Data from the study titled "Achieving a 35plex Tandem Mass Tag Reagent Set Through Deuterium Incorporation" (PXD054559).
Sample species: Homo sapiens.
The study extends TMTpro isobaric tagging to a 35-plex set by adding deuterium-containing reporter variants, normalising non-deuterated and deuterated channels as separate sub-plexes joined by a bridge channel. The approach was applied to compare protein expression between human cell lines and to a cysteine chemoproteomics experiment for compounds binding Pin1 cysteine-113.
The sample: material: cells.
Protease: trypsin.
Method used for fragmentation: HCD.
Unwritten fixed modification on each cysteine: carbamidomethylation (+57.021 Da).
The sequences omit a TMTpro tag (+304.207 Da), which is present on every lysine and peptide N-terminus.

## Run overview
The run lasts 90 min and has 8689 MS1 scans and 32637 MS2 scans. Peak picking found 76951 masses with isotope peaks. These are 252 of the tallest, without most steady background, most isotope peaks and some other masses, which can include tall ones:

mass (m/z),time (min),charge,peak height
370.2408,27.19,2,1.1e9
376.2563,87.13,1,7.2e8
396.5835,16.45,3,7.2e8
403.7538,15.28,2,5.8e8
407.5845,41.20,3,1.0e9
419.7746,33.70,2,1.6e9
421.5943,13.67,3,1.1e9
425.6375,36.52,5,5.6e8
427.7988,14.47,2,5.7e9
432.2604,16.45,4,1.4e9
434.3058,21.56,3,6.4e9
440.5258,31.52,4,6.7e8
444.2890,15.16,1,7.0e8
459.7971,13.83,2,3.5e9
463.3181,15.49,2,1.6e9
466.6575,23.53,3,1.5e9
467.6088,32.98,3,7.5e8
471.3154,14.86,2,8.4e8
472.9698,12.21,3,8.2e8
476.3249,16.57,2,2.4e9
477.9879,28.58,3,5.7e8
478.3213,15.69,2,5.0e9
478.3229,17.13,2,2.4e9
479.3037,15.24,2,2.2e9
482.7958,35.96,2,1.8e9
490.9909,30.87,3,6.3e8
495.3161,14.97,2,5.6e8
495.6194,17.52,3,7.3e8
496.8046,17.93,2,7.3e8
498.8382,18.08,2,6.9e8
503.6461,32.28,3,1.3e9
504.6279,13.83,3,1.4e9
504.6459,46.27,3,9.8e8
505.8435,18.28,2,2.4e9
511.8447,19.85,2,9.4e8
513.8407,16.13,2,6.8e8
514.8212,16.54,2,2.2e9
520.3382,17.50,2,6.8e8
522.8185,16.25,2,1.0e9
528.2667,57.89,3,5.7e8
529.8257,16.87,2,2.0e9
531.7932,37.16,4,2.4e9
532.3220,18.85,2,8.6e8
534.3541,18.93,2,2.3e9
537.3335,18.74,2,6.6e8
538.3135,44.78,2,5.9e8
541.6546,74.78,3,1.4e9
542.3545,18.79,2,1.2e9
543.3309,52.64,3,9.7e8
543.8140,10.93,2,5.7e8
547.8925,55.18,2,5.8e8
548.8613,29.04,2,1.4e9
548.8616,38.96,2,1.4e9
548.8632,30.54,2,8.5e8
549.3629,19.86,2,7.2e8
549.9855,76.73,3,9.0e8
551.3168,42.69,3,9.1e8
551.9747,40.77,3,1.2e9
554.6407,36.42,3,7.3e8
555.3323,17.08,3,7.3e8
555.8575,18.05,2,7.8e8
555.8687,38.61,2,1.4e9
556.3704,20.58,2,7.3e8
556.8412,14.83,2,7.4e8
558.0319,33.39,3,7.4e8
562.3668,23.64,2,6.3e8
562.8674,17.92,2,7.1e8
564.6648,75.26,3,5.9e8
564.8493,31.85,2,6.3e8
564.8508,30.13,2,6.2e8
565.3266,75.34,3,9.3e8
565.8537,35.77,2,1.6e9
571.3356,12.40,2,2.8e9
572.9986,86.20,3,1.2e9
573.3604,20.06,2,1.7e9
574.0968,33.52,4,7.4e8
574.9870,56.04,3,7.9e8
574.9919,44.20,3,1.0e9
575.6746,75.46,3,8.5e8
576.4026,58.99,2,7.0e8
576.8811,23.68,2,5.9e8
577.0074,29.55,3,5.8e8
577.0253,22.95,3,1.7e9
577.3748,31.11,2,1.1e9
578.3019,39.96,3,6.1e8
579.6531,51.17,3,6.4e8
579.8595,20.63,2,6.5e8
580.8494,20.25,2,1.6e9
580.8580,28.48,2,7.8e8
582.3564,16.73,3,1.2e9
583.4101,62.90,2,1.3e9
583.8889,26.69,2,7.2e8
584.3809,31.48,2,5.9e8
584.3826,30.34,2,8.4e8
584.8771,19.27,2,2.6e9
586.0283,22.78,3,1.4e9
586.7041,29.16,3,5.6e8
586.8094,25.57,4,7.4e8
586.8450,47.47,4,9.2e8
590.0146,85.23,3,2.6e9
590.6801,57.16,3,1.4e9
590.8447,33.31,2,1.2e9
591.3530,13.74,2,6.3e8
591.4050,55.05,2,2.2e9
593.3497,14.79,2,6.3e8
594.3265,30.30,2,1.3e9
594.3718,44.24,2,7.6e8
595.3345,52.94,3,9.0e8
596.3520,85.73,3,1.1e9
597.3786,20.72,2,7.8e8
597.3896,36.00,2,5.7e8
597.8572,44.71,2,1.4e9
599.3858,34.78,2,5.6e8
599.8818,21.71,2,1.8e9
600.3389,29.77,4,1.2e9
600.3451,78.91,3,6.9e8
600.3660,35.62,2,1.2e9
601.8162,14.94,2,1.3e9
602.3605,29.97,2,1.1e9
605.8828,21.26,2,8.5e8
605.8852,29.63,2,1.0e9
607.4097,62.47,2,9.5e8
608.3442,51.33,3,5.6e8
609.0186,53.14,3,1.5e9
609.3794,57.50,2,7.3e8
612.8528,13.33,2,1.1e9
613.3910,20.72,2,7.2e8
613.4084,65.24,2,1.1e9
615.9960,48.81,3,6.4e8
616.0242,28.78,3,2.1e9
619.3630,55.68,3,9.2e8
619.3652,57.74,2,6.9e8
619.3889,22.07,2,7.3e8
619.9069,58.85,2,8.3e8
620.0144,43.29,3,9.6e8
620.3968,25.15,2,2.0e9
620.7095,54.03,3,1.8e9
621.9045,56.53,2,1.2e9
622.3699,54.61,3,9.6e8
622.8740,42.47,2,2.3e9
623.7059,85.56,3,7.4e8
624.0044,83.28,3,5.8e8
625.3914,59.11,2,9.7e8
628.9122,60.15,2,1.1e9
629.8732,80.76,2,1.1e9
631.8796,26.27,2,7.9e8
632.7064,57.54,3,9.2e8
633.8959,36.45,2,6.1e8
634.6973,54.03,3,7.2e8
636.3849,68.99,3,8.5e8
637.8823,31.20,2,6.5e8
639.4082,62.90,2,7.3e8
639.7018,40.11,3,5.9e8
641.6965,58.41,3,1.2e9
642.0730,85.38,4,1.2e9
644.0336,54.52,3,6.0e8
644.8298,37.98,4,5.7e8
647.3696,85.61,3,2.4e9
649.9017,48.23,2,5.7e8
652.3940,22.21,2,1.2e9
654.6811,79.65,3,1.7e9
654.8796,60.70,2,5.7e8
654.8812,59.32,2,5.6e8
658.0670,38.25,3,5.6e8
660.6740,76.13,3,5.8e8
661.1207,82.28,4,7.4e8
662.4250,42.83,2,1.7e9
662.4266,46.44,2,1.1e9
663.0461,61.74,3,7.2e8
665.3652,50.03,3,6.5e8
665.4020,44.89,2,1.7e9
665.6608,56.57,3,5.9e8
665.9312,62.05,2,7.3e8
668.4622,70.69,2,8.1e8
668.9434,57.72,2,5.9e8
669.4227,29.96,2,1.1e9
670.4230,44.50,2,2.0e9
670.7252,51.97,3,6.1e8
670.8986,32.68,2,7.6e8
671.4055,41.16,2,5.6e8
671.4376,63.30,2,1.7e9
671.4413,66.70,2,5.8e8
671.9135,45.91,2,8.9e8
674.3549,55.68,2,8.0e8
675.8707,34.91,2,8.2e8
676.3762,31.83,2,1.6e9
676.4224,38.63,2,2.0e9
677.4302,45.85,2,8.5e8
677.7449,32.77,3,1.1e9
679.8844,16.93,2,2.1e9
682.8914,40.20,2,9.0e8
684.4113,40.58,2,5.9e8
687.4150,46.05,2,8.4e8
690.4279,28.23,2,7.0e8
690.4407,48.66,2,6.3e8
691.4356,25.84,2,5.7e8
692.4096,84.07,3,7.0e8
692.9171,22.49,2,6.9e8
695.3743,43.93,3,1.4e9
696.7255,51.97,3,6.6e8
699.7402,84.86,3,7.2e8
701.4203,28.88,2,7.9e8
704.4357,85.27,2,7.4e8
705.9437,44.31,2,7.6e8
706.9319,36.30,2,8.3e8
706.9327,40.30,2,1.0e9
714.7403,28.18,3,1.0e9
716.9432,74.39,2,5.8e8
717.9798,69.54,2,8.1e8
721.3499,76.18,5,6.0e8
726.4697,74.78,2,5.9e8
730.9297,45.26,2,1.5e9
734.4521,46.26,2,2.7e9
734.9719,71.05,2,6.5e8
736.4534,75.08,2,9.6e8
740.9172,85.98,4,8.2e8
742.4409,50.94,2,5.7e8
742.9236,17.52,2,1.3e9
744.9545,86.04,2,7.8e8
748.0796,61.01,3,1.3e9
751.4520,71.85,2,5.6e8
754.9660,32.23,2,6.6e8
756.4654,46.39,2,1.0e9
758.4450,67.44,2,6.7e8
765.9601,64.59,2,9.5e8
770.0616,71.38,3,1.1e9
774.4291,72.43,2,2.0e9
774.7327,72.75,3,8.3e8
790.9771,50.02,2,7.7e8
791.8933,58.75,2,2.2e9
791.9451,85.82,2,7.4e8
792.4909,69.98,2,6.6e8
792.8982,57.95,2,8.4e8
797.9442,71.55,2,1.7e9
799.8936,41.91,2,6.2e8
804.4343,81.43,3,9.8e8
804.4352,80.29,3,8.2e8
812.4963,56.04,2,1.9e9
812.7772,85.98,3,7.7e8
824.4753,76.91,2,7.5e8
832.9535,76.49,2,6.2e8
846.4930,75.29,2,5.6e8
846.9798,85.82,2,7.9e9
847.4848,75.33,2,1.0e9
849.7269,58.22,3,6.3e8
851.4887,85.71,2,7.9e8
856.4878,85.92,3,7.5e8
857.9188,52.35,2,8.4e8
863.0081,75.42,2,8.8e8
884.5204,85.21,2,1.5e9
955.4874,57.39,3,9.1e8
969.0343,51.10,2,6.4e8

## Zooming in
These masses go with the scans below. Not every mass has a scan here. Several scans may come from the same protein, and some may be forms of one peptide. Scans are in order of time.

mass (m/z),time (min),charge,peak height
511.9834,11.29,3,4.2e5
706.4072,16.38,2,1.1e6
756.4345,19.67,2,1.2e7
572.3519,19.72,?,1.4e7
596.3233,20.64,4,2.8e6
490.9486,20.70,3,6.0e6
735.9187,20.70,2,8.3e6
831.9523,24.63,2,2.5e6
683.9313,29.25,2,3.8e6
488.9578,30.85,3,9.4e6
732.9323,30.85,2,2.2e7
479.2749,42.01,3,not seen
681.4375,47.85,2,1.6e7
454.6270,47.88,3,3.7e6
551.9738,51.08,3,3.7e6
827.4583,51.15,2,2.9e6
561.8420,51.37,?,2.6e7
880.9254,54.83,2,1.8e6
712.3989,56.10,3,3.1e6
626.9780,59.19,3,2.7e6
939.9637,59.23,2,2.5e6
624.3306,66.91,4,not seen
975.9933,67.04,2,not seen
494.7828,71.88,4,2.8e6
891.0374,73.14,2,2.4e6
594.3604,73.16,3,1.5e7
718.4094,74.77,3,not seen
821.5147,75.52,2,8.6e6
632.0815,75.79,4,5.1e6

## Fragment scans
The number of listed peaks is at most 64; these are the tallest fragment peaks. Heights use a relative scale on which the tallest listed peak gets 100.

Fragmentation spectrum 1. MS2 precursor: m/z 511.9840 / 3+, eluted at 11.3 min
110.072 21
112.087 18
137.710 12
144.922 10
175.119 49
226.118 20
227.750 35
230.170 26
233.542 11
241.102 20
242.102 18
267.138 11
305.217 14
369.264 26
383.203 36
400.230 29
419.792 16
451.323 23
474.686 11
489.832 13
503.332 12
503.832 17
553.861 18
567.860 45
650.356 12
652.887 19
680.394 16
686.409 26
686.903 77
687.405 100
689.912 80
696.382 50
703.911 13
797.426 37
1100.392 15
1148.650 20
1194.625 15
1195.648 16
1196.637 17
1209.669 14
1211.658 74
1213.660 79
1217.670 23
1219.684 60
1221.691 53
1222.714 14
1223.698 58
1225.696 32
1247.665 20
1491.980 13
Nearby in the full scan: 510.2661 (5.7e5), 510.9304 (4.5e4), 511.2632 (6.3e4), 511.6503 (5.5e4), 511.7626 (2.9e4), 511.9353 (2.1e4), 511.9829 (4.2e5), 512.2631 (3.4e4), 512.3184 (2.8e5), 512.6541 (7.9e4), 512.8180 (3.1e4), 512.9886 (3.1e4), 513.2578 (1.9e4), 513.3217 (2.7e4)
What each peak is: 175.119 y1 +R, 400.230 y3 +PQ, 696.382 y6 +PAQ, 797.426 y7 +T, 369.264 b1(2+) +K, 419.792 b2(2+) +T, 503.832 b4(2+) +PA, 567.860 b5(2+) +Q, 383.203 y3-NH3, 112.087 imm(R-NH3), 305.217 tag ion
Ranked matches: {"KTPAQPQR": "probable"}

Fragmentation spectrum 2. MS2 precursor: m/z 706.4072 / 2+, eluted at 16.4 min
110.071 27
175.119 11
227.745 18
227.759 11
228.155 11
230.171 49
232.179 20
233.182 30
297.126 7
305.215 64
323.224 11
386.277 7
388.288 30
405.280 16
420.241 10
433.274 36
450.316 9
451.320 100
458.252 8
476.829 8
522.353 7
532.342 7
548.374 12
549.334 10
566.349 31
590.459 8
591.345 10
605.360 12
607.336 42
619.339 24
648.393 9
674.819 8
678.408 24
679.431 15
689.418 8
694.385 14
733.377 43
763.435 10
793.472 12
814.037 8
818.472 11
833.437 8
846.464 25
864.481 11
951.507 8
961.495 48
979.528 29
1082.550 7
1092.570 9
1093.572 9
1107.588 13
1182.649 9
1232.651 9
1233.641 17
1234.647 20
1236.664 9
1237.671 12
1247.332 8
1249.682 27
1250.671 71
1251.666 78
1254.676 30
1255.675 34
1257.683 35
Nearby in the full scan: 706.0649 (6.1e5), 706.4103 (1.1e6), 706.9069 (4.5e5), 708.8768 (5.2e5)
What each peak is: 451.320 y1 +K, 566.349 y2 +D, 679.431 y3 +I, 793.472 y4 +N, 979.528 y6 +GE, 433.274 b1 +Q, 619.339 b3 +GE, 733.377 b4 +N, 846.464 b5 +I, 961.495 b6 +D, 405.280 a1, 591.345 a3, 818.472 a5, 305.215 tag ion
Ranked matches: {"QGENIDK": "probable"}

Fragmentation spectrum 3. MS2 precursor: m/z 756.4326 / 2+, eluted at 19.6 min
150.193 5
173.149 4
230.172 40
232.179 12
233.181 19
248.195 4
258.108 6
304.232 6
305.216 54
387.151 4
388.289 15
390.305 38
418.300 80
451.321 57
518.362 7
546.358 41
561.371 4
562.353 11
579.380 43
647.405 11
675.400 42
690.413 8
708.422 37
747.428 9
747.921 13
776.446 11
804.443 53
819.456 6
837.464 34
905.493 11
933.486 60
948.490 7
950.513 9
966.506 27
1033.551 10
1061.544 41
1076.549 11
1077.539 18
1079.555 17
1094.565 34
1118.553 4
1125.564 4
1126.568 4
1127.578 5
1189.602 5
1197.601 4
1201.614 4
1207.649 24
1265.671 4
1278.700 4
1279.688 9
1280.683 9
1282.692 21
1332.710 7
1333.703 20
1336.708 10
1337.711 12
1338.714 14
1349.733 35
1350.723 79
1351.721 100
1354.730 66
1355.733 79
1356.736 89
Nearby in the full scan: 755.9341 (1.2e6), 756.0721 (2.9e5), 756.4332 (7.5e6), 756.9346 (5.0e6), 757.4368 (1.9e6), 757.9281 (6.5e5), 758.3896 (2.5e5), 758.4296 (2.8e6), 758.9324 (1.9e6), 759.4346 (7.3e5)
What each peak is: 451.321 y1 +K, 579.380 y2 +Q, 708.422 y3 +E, 837.464 y4 +E, 966.506 y5 +E, 1094.565 y6 +Q, 418.300 b1 +L, 546.358 b2 +Q, 675.400 b3 +E, 804.443 b4 +E, 933.486 b5 +E, 1061.544 b6 +Q, 561.371 y2-H2O, 562.353 y2-NH3, 690.413 y3-H2O, 819.456 y4-H2O, 948.490 y5-H2O, 1076.549 y6-H2O, 1077.539 y6-NH3, 390.305 a1, 518.362 a2, 647.405 a3, 776.446 a4, 905.493 a5, 1033.551 a6, 747.428 precursor-H2O(2+), 747.921 precursor-NH3(2+), 258.108 internal-QE, 387.151 internal-QEE, 305.216 tag ion
Ranked matches: {"LQEEEQK": "confident"}

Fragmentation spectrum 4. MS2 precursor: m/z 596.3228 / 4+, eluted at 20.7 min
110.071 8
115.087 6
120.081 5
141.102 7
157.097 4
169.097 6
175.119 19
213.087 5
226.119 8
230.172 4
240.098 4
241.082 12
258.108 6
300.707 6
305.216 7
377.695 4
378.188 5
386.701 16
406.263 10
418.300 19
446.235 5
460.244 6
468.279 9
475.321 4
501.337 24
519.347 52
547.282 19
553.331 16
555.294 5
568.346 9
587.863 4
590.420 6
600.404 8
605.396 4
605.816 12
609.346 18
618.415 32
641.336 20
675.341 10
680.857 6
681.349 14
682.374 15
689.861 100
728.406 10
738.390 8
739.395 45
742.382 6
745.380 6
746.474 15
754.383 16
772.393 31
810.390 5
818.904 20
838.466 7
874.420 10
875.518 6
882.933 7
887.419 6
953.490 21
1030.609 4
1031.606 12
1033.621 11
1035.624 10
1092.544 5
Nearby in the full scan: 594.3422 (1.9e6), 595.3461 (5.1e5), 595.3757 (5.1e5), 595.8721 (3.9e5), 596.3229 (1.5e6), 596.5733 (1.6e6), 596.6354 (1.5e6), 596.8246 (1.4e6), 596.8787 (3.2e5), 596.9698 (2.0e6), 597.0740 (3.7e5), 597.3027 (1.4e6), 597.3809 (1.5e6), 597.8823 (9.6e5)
What each peak is: 175.119 y1 +R, 609.346 y5, 738.390 y6 +E, 555.294 y9(2+) +TNR, 605.816 y10(2+) +T, 641.336 y11(2+) +A, 689.861 y12(2+) +P, 460.244 y12(3+), 754.383 y13(2+) +E, 818.904 y14(2+) +E, 882.933 y15(2+) +Q, 418.300 b1 +L, 519.347 b2 +T, 618.415 b3 +V, 746.474 b4 +Q, 875.518 b5 +E, 1092.544 y9-NH3, 680.857 y12-H2O(2+), 681.349 y12-NH3(2+), 745.380 y13-H2O(2+), 810.390 y14-NH3(2+), 874.420 y15-NH3(2+), 501.337 b2-H2O, 600.404 b3-H2O, 590.420 a3, 141.102 internal-PA-CO, 169.097 internal-PA, 240.098 internal-QE-H2O, 258.108 internal-QE, 110.071 imm(H), 305.216 tag ion
Ranked matches: {"LTVQEEPATTNREPSHIR": "confident"}

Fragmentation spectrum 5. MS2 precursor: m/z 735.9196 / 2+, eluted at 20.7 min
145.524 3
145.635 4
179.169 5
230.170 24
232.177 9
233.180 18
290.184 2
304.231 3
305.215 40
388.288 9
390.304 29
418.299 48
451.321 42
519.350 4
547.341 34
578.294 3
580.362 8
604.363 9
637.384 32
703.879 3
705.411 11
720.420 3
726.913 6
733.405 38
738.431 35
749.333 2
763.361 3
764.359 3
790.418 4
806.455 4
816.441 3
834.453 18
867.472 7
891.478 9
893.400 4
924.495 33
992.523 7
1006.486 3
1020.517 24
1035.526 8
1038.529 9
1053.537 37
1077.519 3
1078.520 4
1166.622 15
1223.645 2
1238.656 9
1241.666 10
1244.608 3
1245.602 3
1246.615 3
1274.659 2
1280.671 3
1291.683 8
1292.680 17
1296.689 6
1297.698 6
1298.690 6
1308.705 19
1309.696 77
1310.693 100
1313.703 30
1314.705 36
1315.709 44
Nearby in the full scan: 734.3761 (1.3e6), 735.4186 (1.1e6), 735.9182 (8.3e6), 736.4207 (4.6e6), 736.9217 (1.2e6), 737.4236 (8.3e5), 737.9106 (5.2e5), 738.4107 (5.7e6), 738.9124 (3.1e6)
What each peak is: 451.321 y1 +K, 580.362 y2 +E, 637.384 y3 +G, 738.431 y4 +T, 867.472 y5 +E, 924.495 y6 +G, 1053.537 y7 +E, 418.299 b1 +I, 547.341 b2 +E, 604.363 b3 +G, 733.405 b4 +E, 834.453 b5 +T, 891.478 b6 +G, 1020.517 b7 +E, 720.420 y4-H2O, 1035.526 y7-H2O, 816.441 b5-H2O, 390.304 a1, 519.350 a2, 705.411 a4, 806.455 a5, 992.523 a7, 726.913 precursor-H2O(2+), 305.215 tag ion
Ranked matches: {"IEGETGEK": "confident"}

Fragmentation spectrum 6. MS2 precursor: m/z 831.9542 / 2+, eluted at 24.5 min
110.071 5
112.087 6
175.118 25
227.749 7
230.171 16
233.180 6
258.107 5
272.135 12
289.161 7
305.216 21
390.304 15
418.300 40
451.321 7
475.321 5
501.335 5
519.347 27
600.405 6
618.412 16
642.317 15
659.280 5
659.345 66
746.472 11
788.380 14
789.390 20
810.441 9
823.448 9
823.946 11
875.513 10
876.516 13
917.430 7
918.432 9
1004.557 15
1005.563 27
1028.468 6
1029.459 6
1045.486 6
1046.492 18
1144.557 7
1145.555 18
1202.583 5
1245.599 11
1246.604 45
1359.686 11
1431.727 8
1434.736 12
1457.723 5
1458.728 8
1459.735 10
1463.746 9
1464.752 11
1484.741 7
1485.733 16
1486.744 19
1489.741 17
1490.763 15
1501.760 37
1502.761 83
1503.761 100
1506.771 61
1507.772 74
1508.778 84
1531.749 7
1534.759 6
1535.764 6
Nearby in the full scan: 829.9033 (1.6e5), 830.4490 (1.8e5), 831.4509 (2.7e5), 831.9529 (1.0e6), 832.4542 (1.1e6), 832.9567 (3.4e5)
Against scan 4, this peptide measures about 719.37 Da lighter. The peaks in common include that scan's b1, b2, b3, b4, b5 and y1.
What each peak is: 175.118 y1 +R, 289.161 y2 +N, 659.345 y6, 788.380 y7 +E, 917.430 y8 +E, 1045.486 y9 +Q, 1144.557 y10 +V, 1245.599 y11 +T, 418.300 b1 +L, 519.347 b2 +T, 618.412 b3 +V, 746.472 b4 +Q, 875.513 b5 +E, 1004.557 b6 +E, 272.135 y2-NH3, 642.317 y6-NH3, 1028.468 y9-NH3, 501.335 b2-H2O, 600.405 b3-H2O, 390.304 a1, 112.087 imm(R-NH3), 305.216 tag ion
Ranked matches: {"LTVQEEPATTNR": "confident"}

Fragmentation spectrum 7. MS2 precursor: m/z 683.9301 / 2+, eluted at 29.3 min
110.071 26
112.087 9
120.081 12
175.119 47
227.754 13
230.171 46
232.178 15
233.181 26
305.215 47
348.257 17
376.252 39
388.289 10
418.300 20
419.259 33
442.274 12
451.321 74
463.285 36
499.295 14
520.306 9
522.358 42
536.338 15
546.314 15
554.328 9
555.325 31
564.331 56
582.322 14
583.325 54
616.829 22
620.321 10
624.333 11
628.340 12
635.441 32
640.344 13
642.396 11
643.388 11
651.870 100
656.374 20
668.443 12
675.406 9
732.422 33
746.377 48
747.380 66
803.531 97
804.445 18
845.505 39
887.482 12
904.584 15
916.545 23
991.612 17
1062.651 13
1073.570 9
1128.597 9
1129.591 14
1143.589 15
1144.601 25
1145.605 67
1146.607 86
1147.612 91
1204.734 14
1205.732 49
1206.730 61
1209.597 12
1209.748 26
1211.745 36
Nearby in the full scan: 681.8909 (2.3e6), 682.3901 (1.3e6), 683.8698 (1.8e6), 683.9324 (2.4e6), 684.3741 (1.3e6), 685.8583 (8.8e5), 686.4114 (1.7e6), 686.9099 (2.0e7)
What each peak is: 451.321 y1 +K, 522.358 y2 +A, 635.441 y3 +L, 803.531 y5 +PA, 904.584 y6 +T, 991.612 y7 +S, 376.252 b1 +A, 463.285 b2 +S, 564.331 b3 +T, 732.422 b5 +PA, 845.505 b6 +L, 916.545 b7 +A, 348.257 a1, 536.338 a3, 305.215 tag ion
Ranked matches: {"ASTPALAK": "confident"}

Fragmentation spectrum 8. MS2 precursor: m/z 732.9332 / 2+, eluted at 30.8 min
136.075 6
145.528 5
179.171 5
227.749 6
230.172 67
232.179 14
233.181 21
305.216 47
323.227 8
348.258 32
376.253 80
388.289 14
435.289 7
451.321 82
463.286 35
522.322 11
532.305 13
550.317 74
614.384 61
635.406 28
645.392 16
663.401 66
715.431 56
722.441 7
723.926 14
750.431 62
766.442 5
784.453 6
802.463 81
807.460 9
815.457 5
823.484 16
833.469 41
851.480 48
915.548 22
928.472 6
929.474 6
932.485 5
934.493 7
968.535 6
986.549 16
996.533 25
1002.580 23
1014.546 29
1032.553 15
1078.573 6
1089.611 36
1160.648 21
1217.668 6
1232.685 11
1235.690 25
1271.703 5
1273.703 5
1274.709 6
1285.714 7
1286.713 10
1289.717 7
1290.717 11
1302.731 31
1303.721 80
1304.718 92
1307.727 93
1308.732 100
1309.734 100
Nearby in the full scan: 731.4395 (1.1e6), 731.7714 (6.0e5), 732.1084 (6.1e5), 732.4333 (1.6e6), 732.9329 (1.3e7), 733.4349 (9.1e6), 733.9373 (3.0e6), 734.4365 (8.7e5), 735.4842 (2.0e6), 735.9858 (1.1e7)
What each peak is: 451.321 y1 +K, 614.384 y2 +Y, 715.431 y3 +T, 802.463 y4 +S, 915.548 y5 +L, 1002.580 y6 +S, 1089.611 y7 +S, 376.253 b1 +A, 463.286 b2 +S, 550.317 b3 +S, 663.401 b4 +L, 750.431 b5 +S, 851.480 b6 +T, 1014.546 b7 +Y, 784.453 y4-H2O, 532.305 b3-H2O, 645.392 b4-H2O, 833.469 b6-H2O, 996.533 b7-H2O, 348.258 a1, 435.289 a2, 522.322 a3, 635.406 a4, 722.441 a5, 823.484 a6, 986.549 a7, 723.926 precursor-H2O(2+), 136.075 imm(Y), 305.216 tag ion
Ranked matches: {"ASSLSTYK": "confident"}

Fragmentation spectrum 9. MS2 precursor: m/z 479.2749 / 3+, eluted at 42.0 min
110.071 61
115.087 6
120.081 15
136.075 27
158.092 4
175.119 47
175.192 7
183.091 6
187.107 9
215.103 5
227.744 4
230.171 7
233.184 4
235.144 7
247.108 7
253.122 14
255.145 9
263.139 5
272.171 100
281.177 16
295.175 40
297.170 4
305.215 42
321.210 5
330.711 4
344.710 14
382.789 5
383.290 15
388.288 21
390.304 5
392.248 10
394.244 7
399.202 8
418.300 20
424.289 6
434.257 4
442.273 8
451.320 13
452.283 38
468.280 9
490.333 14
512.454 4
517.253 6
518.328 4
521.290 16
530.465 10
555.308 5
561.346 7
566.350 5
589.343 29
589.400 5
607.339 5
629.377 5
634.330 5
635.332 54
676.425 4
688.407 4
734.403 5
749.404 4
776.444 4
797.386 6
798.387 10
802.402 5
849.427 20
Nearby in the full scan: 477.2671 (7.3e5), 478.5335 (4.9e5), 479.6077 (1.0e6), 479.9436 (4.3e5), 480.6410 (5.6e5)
What each peak is: 175.119 y1 +R, 272.171 y2 +P, 452.283 b1 +F, 589.343 b2 +H, 295.175 b2(2+), 688.407 b3 +V, 344.710 b3(2+), 394.244 b4(2+) +V, 158.092 y1-NH3, 255.145 y2-NH3, 424.289 a1, 561.346 a2, 187.107 internal-VD-CO, 215.103 internal-VD, 235.144 internal-VY-CO, 263.139 internal-VY, 110.071 imm(H), 120.081 imm(F), 136.075 imm(Y), 305.215 tag ion
Ranked matches: {"FHVVYVDPR": "probable"}

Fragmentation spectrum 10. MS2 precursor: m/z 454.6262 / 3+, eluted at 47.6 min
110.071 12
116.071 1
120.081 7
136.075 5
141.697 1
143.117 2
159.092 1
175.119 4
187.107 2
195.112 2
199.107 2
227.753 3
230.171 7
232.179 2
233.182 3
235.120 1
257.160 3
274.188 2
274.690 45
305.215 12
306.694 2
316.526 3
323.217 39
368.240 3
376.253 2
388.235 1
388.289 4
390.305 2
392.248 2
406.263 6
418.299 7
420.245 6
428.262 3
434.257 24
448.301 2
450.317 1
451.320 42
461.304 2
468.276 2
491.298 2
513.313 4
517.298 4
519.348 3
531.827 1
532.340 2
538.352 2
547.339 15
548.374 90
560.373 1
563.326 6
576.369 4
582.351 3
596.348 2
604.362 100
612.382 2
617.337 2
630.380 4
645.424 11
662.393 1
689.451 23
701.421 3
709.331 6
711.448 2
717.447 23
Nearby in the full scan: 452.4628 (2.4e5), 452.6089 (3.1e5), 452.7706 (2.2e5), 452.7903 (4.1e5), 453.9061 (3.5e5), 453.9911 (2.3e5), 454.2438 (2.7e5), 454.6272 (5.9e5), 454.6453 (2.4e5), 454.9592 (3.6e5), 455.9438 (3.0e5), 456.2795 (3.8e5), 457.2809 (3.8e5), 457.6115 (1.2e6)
What each peak is: 451.320 y1 +K, 548.374 y2 +P, 274.690 y2(2+), 645.424 y3 +P, 323.217 y3(2+), 434.257 b1 +E, 547.339 b2 +L, 604.362 b3 +G, 717.447 b4 +L, 406.263 a1, 519.348 a2, 576.369 a3, 689.451 a4, 195.112 internal-PP, 305.215 tag ion
Ranked matches: {"ELGLPPK": "probable"}

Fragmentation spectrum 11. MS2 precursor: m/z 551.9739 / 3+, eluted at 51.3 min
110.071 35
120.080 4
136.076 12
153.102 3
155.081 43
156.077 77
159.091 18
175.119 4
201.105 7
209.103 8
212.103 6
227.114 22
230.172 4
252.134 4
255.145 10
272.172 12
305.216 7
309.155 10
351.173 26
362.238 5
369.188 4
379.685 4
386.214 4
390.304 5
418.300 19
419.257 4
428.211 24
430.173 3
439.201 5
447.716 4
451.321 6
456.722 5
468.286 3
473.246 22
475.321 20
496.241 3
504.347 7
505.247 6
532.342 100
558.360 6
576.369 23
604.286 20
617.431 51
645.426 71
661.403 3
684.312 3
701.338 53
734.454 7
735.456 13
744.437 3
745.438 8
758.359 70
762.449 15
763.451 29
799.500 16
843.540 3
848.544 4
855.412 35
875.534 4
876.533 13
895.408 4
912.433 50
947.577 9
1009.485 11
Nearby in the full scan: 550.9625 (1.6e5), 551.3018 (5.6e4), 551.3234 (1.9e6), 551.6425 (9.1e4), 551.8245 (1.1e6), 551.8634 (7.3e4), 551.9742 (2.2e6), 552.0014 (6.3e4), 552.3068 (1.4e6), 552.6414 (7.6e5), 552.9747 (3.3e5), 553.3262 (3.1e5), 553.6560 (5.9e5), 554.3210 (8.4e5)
What each peak is: 175.119 y1 +R, 272.172 y2 +P, 386.214 y3 +N, 473.246 y4 +S, 604.286 y5 +M, 701.338 y6 +P, 351.173 y6(2+), 758.359 y7 +G, 379.685 y7(2+), 855.412 y8 +P, 428.211 y8(2+), 912.433 y9 +G, 456.722 y9(2+), 1009.485 y10 +P, 505.247 y10(2+), 418.300 b1 +L, 475.321 b2 +G, 532.342 b3 +G, 645.426 b4 +L, 799.500 b6 +PG, 255.145 y2-NH3, 369.188 y3-NH3, 684.312 y6-NH3, 895.408 y9-NH3, 447.716 y9-H2O(2+), 496.241 y10-H2O(2+), 390.304 a1, 504.347 a3, 617.431 a4, 155.081 internal-PG, 212.103 internal-NP, 252.134 internal-PGP, 309.155 internal-PGPG, 430.173 internal-PMSN, 305.216 tag ion
Ranked matches: {"LGGLPGPGPMSNPR": "confident"}

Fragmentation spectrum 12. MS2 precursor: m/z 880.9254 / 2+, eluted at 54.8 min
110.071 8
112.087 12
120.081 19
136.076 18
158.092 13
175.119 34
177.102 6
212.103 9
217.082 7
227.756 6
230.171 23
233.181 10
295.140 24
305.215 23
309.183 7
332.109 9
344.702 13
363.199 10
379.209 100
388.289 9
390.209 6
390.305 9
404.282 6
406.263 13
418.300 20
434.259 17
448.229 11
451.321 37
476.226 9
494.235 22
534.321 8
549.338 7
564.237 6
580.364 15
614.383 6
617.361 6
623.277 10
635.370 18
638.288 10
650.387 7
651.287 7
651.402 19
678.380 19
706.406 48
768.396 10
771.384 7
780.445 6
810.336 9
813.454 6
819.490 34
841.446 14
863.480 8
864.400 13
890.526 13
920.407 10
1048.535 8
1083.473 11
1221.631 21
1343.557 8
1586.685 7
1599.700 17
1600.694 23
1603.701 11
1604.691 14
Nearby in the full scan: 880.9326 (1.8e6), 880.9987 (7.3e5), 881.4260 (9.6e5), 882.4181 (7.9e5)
What each peak is: 175.119 y1 +R, 379.209 y3 +GF, 494.235 y4 +N(+0.98), 623.277 y5 +E, 920.407 y8 +PAE, 1083.473 y9 +Y, 1343.557 y11 +ME, 418.300 b1 +L, 549.338 b2 +M, 678.380 b3 +E, 841.446 b4 +Y, 158.092 y1-NH3, 476.226 y4-H2O, 390.305 a1, 650.387 a3, 813.454 a4, 112.087 imm(R-NH3), 120.081 imm(F), 136.076 imm(Y), 305.215 tag ion
Ranked matches: {"LMEYPAEEN(+0.98)GFR": "confident"}

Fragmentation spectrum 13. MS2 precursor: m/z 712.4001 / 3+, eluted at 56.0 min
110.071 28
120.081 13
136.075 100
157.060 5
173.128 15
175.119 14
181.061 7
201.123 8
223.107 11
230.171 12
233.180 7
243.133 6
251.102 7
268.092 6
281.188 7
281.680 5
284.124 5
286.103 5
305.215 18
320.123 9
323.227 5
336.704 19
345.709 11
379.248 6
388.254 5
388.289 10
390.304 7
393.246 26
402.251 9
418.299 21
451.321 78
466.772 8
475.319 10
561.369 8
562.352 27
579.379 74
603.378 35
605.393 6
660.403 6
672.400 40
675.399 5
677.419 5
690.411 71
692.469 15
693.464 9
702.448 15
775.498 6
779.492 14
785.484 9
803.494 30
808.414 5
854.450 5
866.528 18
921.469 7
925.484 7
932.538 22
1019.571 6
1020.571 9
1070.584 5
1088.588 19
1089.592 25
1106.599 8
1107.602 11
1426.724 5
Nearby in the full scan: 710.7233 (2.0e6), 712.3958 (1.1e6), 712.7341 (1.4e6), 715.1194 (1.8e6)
What each peak is: 451.321 y1 +K, 579.379 y2 +Q, 692.469 y3 +I, 779.492 y4 +S, 866.528 y5 +S, 418.299 b1 +L, 475.319 b2 +G, 603.378 b3 +Q, 690.411 b4 +S, 803.494 b5 +I, 932.538 b6 +E, 1019.571 b7 +S, 1106.599 b8 +S, 561.369 y2-H2O, 562.352 y2-NH3, 281.680 y2-NH3(2+), 672.400 b4-H2O, 785.484 b5-H2O, 1088.588 b8-H2O, 390.304 a1, 775.498 a5, 173.128 internal-SI-CO, 201.123 internal-SI, 223.107 internal-SY-CO, 243.133 internal-IE, 251.102 internal-SY, 136.075 imm(Y), 305.215 tag ion, 1089.592 b8-H2O iso1
Ranked matches: {"LGQSIESSYSSIQK": "confident"}

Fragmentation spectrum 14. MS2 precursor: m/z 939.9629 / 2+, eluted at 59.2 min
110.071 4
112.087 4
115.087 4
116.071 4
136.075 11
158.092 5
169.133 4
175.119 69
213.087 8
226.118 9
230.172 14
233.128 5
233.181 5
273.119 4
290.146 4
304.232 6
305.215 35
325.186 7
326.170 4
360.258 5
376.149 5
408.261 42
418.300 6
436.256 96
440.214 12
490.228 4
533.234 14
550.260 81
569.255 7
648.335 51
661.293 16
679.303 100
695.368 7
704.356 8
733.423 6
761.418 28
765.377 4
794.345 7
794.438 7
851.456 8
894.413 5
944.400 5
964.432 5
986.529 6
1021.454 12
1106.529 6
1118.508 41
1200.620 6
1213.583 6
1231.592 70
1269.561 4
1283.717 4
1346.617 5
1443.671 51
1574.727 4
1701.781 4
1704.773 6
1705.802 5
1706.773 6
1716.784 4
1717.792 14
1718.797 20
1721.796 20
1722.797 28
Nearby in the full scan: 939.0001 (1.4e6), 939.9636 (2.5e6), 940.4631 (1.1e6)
What each peak is: 175.119 y1 +R, 290.146 y2 +D, 550.260 y4 +PY, 679.303 y5 +E, 964.432 y8 +AVD, 1021.454 y9 +G, 1118.508 y10 +P, 1231.592 y11 +L, 1346.617 y12 +D, 1443.671 y13 +P, 436.256 b1 +M, 648.335 b3 +PD, 761.418 b4 +L, 986.529 b7 +PGA, 1200.620 b9 +VD, 158.092 y1-NH3, 273.119 y2-NH3, 533.234 y4-NH3, 661.293 y5-H2O, 1213.583 y11-H2O, 408.261 a1, 733.423 a4, 213.087 internal-PD, 226.118 internal-PGA, 325.186 internal-PGAV, 326.170 internal-PDL, 376.149 internal-PYD, 440.214 internal-PGAVD, 569.255 internal-PGAVDE, 112.087 imm(R-NH3), 136.075 imm(Y), 305.215 tag ion
Ranked matches: {"MPDLPGAVDEPYDR": "confident"}

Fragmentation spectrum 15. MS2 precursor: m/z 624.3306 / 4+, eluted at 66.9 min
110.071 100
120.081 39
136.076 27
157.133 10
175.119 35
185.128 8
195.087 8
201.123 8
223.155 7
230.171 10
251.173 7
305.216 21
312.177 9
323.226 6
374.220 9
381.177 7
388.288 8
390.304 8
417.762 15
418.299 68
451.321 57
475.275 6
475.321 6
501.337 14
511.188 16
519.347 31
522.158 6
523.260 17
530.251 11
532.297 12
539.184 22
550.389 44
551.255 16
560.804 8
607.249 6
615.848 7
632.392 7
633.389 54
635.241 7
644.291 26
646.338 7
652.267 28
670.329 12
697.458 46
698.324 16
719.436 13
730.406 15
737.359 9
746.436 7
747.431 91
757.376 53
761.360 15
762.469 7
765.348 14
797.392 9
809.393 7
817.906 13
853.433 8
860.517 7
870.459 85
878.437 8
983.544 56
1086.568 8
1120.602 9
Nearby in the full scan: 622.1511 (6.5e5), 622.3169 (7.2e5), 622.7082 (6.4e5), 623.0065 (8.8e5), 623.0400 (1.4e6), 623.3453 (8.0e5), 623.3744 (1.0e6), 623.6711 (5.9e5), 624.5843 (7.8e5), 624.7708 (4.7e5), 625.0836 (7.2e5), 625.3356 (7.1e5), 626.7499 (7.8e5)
What each peak is: 175.119 y1 +R, 312.177 y2 +H, 530.251 y4 +SM, 644.291 y5 +N, 757.376 y6 +L, 870.459 y7 +I, 983.544 y8 +I, 1120.602 y9 +H, 560.804 y9(2+), 646.338 y11(2+) +NG, 761.360 y13(2+) +DD, 817.906 y14(2+) +L, 418.299 b1 +L, 519.347 b2 +T, 633.389 b3 +N, 747.431 b4 +N, 860.517 b5 +L, 853.433 y7-NH3, 809.393 y14-NH3(2+), 501.337 b2-H2O, 730.406 b4-NH3, 390.304 a1, 719.436 a4, 195.087 internal-GH, 110.071 imm(H), 305.216 tag ion
Ranked matches: {"LTNNLLDDNGHIILNSMHR": "probable"}

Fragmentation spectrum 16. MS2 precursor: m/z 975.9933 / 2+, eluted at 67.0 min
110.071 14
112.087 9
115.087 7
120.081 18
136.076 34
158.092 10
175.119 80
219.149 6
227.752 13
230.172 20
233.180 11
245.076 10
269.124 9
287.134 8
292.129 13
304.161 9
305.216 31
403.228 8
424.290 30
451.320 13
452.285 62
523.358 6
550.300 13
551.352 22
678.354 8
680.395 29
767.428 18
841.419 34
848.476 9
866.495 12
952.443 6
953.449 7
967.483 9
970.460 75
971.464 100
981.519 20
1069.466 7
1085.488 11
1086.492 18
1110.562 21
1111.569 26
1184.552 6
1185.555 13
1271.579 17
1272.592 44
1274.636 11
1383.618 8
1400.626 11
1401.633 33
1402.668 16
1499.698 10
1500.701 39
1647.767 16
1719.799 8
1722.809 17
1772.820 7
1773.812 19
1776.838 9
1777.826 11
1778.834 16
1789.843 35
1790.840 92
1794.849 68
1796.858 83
What each peak is: 175.119 y1 +R, 304.161 y2 +E, 403.228 y3 +V, 550.300 y4 +F, 678.354 y5 +Q, 841.419 y6 +Y, 970.460 y7 +E, 1085.488 y8 +D, 1184.552 y9 +V, 1271.579 y10 +S, 1400.626 y11 +E, 1499.698 y12 +V, 452.285 b1 +F, 551.352 b2 +V, 680.395 b3 +E, 767.428 b4 +S, 866.495 b5 +V, 981.519 b6 +D, 1110.562 b7 +E, 1776.838 b12, 158.092 y1-NH3, 287.134 y2-NH3, 952.443 y7-H2O, 1383.618 y11-NH3, 848.476 b5-H2O, 424.290 a1, 523.358 a2, 967.483 precursor-NH3(2+), 245.076 internal-DE, 292.129 internal-YQ, 112.087 imm(R-NH3), 120.081 imm(F), 136.076 imm(Y), 305.216 tag ion, 953.449 y7-H2O iso1, 1111.569 b7 iso1, 1777.826 b12 iso1, 1778.834 b12 iso2
Ranked matches: {"FVESVDEYQFVER": "confident"}

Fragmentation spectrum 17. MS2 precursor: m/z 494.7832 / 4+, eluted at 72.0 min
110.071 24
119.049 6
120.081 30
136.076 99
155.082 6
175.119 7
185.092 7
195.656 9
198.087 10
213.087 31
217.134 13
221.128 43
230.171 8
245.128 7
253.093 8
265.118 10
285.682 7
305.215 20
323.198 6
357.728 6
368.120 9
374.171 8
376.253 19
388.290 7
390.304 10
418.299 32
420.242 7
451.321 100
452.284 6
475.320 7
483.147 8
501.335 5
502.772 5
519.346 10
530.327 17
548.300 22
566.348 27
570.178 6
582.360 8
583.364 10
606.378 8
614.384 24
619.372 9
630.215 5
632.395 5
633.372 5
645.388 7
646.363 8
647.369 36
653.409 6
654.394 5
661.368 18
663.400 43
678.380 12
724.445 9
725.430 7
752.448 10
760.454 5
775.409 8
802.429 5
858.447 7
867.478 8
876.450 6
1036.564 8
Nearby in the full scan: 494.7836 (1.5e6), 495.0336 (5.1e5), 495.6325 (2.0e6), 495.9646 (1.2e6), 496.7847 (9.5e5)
What each peak is: 451.321 y1 +K, 614.384 y2 +Y, 418.299 b1 +I, 519.346 b2 +T, 606.378 b3 +S, 663.400 b4 +G, 760.454 b5 +P, 1036.564 b7 +FE, 501.335 b2-H2O, 645.388 b4-H2O, 390.304 a1, 155.082 internal-GP, 185.092 internal-PD-CO, 213.087 internal-PD, 217.134 internal-PF-CO, 245.128 internal-PF, 374.171 internal-PFE, 120.081 imm(F), 136.076 imm(Y), 305.215 tag ion
Ranked matches: {"ITSGPFEPDLYK isolated at M+1": "confident"}

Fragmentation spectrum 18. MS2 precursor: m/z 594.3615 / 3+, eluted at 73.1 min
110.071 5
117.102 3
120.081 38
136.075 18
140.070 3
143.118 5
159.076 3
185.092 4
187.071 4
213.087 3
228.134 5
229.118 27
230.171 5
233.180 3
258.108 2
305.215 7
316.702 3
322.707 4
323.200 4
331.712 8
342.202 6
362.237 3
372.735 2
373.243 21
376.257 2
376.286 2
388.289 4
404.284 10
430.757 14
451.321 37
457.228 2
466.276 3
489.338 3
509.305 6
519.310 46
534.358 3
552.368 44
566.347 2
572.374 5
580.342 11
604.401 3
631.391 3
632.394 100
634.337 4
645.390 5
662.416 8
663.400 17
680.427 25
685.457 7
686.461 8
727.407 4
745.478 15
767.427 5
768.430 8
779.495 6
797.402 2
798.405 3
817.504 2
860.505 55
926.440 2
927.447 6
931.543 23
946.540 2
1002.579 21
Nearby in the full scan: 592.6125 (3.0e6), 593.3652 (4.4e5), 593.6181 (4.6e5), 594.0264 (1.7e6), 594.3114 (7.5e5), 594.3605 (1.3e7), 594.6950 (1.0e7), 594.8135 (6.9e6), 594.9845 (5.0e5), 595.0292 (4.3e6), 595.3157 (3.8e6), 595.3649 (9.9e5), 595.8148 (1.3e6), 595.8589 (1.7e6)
What each peak is: 451.321 y1 +K, 552.368 y2 +T, 680.427 y3 +Q, 779.495 y4 +V, 404.284 b1 +V, 519.310 b2 +D, 632.394 b3 +I, 745.478 b4 +L, 860.505 b5 +D, 931.543 b6 +A, 1002.579 b7 +A, 534.358 y2-H2O, 662.416 y3-H2O, 663.400 y3-NH3, 331.712 y3-H2O(2+), 376.286 a1, 604.401 a3, 159.076 internal-DA-CO, 187.071 internal-DA, 228.134 internal-VQ, 229.118 internal-DI, 258.108 internal-DAA, 342.202 internal-DIL, 457.228 internal-DILD, 305.215 tag ion
Ranked matches: {"VDILDAAVQTK": "confident"}

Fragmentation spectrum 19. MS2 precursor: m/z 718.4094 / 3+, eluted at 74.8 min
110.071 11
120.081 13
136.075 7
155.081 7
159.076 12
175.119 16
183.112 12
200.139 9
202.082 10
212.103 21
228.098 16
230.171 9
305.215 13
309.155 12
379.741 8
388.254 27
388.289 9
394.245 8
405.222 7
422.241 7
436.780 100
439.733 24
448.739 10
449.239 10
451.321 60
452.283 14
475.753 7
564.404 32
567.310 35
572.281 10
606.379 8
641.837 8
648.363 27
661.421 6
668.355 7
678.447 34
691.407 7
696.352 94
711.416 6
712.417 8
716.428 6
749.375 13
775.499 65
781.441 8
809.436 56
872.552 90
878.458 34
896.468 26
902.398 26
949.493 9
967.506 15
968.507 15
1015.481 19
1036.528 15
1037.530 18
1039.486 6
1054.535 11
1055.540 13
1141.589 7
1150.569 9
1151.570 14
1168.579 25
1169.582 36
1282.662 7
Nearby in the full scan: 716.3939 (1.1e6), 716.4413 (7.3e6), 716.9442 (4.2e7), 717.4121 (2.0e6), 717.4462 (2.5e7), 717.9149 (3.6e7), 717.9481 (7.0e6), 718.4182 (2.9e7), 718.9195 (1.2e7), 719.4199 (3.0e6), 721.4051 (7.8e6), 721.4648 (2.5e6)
What each peak is: 451.321 y1 +K, 564.404 y2 +L, 678.447 y3 +N, 775.499 y4 +P, 388.254 y4(2+), 872.552 y5 +P, 436.780 y5(2+), 452.283 b1 +F, 567.310 b2 +D, 696.352 b3 +E, 809.436 b4 +L, 896.468 b5 +S, 967.506 b6 +A, 1054.535 b7 +S, 1168.579 b8 +N, 661.421 y3-NH3, 379.741 y4-NH3(2+), 878.458 b5-H2O, 949.493 b6-H2O, 1036.528 b7-H2O, 1150.569 b8-H2O, 668.355 a3, 781.441 a4, 159.076 internal-SA, 202.082 internal-SN, 212.103 internal-PN, 309.155 internal-PPN, 422.241 internal-NLPP, 120.081 imm(F), 305.215 tag ion, 968.507 b6 iso1, 1037.530 b7-H2O iso1, 1055.540 b7 iso1, 1169.582 b8 iso1
Ranked matches: {"FDELSASNLPPNLK": "confident"}

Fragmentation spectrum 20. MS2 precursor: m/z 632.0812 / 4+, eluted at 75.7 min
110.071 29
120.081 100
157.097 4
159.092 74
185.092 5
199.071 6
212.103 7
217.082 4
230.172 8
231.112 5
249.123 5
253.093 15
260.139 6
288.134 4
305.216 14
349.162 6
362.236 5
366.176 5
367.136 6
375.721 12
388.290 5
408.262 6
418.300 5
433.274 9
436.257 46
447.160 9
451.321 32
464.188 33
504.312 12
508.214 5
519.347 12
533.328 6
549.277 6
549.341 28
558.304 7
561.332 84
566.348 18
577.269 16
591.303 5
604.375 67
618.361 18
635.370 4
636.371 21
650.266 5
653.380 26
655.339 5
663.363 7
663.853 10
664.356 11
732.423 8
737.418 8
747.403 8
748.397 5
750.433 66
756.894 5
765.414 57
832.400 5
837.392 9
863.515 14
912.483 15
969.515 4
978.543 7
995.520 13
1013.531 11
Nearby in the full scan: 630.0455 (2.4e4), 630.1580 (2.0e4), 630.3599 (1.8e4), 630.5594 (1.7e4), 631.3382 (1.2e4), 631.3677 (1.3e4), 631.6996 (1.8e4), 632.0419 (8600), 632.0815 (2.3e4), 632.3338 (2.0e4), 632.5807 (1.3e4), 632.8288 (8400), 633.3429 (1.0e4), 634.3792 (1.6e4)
What each peak is: 451.321 y1 +K, 566.348 y2 +D, 653.380 y3 +S, 750.433 y4 +P, 375.721 y4(2+), 863.515 y5 +L, 978.543 y6 +D, 558.304 y7(2+) +H, 663.853 y9(2+) +PN, 756.894 y10(2+) +W, 436.257 b1 +M, 549.341 b2 +I, 636.371 b3 +S, 765.414 b4 +E, 912.483 b5 +F, 1013.531 b6 +T, 635.370 y3-H2O, 732.423 y4-H2O, 655.339 y9-NH3(2+), 618.361 b3-H2O, 747.403 b4-H2O, 995.520 b6-H2O, 408.262 a1, 737.418 a4, 157.097 internal-PS-CO, 185.092 internal-PS, 199.071 internal-SE-H2O, 212.103 internal-PN, 217.082 internal-SE, 231.112 internal-FT-H2O, 249.123 internal-FT, 253.093 internal-HD, 260.139 internal-TW-CO, 288.134 internal-TW, 349.162 internal-PNH, 366.176 internal-HDL, 367.136 internal-NHD, 464.188 internal-PNHD, 110.071 imm(H), 120.081 imm(F), 159.092 imm(W), 305.216 tag ion, 664.356 y9(2+) iso1
Ranked matches: {"MISEFTWPNHDLPSDK": "confident"}

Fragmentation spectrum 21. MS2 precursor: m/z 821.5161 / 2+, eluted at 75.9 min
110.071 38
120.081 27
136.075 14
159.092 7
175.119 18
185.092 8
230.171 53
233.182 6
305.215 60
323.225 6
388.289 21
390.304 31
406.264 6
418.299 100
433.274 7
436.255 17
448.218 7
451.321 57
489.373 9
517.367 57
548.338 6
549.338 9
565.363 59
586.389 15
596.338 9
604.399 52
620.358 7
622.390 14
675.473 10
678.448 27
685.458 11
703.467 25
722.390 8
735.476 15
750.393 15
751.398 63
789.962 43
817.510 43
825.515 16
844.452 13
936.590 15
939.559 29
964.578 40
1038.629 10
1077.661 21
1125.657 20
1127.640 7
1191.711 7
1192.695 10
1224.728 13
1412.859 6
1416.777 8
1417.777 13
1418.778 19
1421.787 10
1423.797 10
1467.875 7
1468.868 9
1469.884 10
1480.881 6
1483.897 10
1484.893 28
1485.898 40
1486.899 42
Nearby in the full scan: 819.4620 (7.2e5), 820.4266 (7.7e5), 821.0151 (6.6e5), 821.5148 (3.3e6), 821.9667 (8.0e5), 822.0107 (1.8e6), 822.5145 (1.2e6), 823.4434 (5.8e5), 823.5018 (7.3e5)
What each peak is: 451.321 y1 +K, 565.363 y2 +N, 678.448 y3 +I, 825.515 y4 +F, 939.559 y5 +N, 1038.629 y6 +V, 1125.657 y7 +S, 1224.728 y8 +V, 418.299 b1 +L, 517.367 b2 +V, 604.399 b3 +S, 703.467 b4 +V, 817.510 b5 +N, 964.578 b6 +F, 1077.661 b7 +I, 1191.711 b8 +N, 548.338 y2-NH3, 586.389 b3-H2O, 685.458 b4-H2O, 390.304 a1, 489.373 a2, 675.473 a4, 936.590 a6, 448.218 internal-SVNF, 120.081 imm(F), 305.215 tag ion
Ranked matches: {"LVSVNFINK": "confident"}

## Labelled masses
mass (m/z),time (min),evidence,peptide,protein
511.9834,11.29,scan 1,KTPAQPQR,TPX2
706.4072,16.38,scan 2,QGENIDK,TASOR2
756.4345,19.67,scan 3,LQEEEQK,TPX2 (or a close relative)
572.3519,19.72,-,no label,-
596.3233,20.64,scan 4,LTVQEEPATTNREPSHIR,GSTCD
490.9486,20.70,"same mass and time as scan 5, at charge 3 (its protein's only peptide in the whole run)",IEGETGEK,ERICH5 (rests on one peptide)
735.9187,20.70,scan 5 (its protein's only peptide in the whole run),IEGETGEK,ERICH5 (rests on one peptide)
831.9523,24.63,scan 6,LTVQEEPATTNR,GSTCD
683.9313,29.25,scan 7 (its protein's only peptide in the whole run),ASTPALAK,CCDC71 (rests on one peptide)
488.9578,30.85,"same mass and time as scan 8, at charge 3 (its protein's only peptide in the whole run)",ASSLSTYK,BAZ1A (rests on one peptide)
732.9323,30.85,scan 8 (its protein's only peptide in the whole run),ASSLSTYK,BAZ1A (rests on one peptide)
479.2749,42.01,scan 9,FHVVYVDPR,TBX1
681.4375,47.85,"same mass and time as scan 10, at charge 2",ELGLPPK,MRPL3
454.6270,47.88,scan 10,ELGLPPK,MRPL3
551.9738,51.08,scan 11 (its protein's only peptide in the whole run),LGGLPGPGPMSNPR,DERPC (rests on one peptide)
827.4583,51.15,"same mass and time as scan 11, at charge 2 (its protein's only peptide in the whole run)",LGGLPGPGPMSNPR,DERPC (rests on one peptide)
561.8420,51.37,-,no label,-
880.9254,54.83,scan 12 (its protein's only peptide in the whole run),LMEYPAEEN(+0.98)GFR,ATG5 (rests on one peptide)
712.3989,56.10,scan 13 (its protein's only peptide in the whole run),LGQSIESSYSSIQK,ANAPC4 (rests on one peptide)
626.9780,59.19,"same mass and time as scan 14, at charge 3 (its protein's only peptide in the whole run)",MPDLPGAVDEPYDR,KYAT1 (rests on one peptide)
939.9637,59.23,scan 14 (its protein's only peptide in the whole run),MPDLPGAVDEPYDR,KYAT1 (rests on one peptide)
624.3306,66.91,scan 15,LTNNLLDDNGHIILNSMHR,TBX1 (or a close relative)
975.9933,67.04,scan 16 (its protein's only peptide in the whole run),FVESVDEYQFVER,MRPL49 (rests on one peptide)
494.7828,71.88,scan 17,ITSGPFEPDLYK isolated at M+1,PA2G4
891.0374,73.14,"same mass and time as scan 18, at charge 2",VDILDAAVQTK,TASOR2
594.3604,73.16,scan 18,VDILDAAVQTK,TASOR2
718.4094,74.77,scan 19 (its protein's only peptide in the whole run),FDELSASNLPPNLK,MRPL50 (rests on one peptide)
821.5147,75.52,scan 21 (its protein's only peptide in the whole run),LVSVNFINK,SLIT2 (rests on one peptide)
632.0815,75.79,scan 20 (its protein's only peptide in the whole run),MISEFTWPNHDLPSDK,MYO1D (rests on one peptide)

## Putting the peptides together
- Scans 1 and 3: 2 peptides of Targeting protein for Xklp2 (TPX2, Q9ULW0). These scans cover residues 112-119 and 694-700 of its 747 residues. 1 of the peptides could also come from a close relative.
- Scans 2 and 18: 2 peptides of Protein TASOR 2 (TASOR2, Q5VWN6). These scans cover residues 101-107 and 1003-1013 of its 2430 residues.
- Scans 4 and 6: 2 peptides of Glutathione S-transferase C-terminal domain-containing protein (GSTCD, Q8NEC7). These scans cover residues 246-263 of its 633 residues.
- Scans 9 and 15: 2 peptides of T-box transcription factor TBX1 (TBX1, O43435). These scans cover residues 218-236 and 241-249 of its 398 residues. 1 of the peptides could also come from a close relative.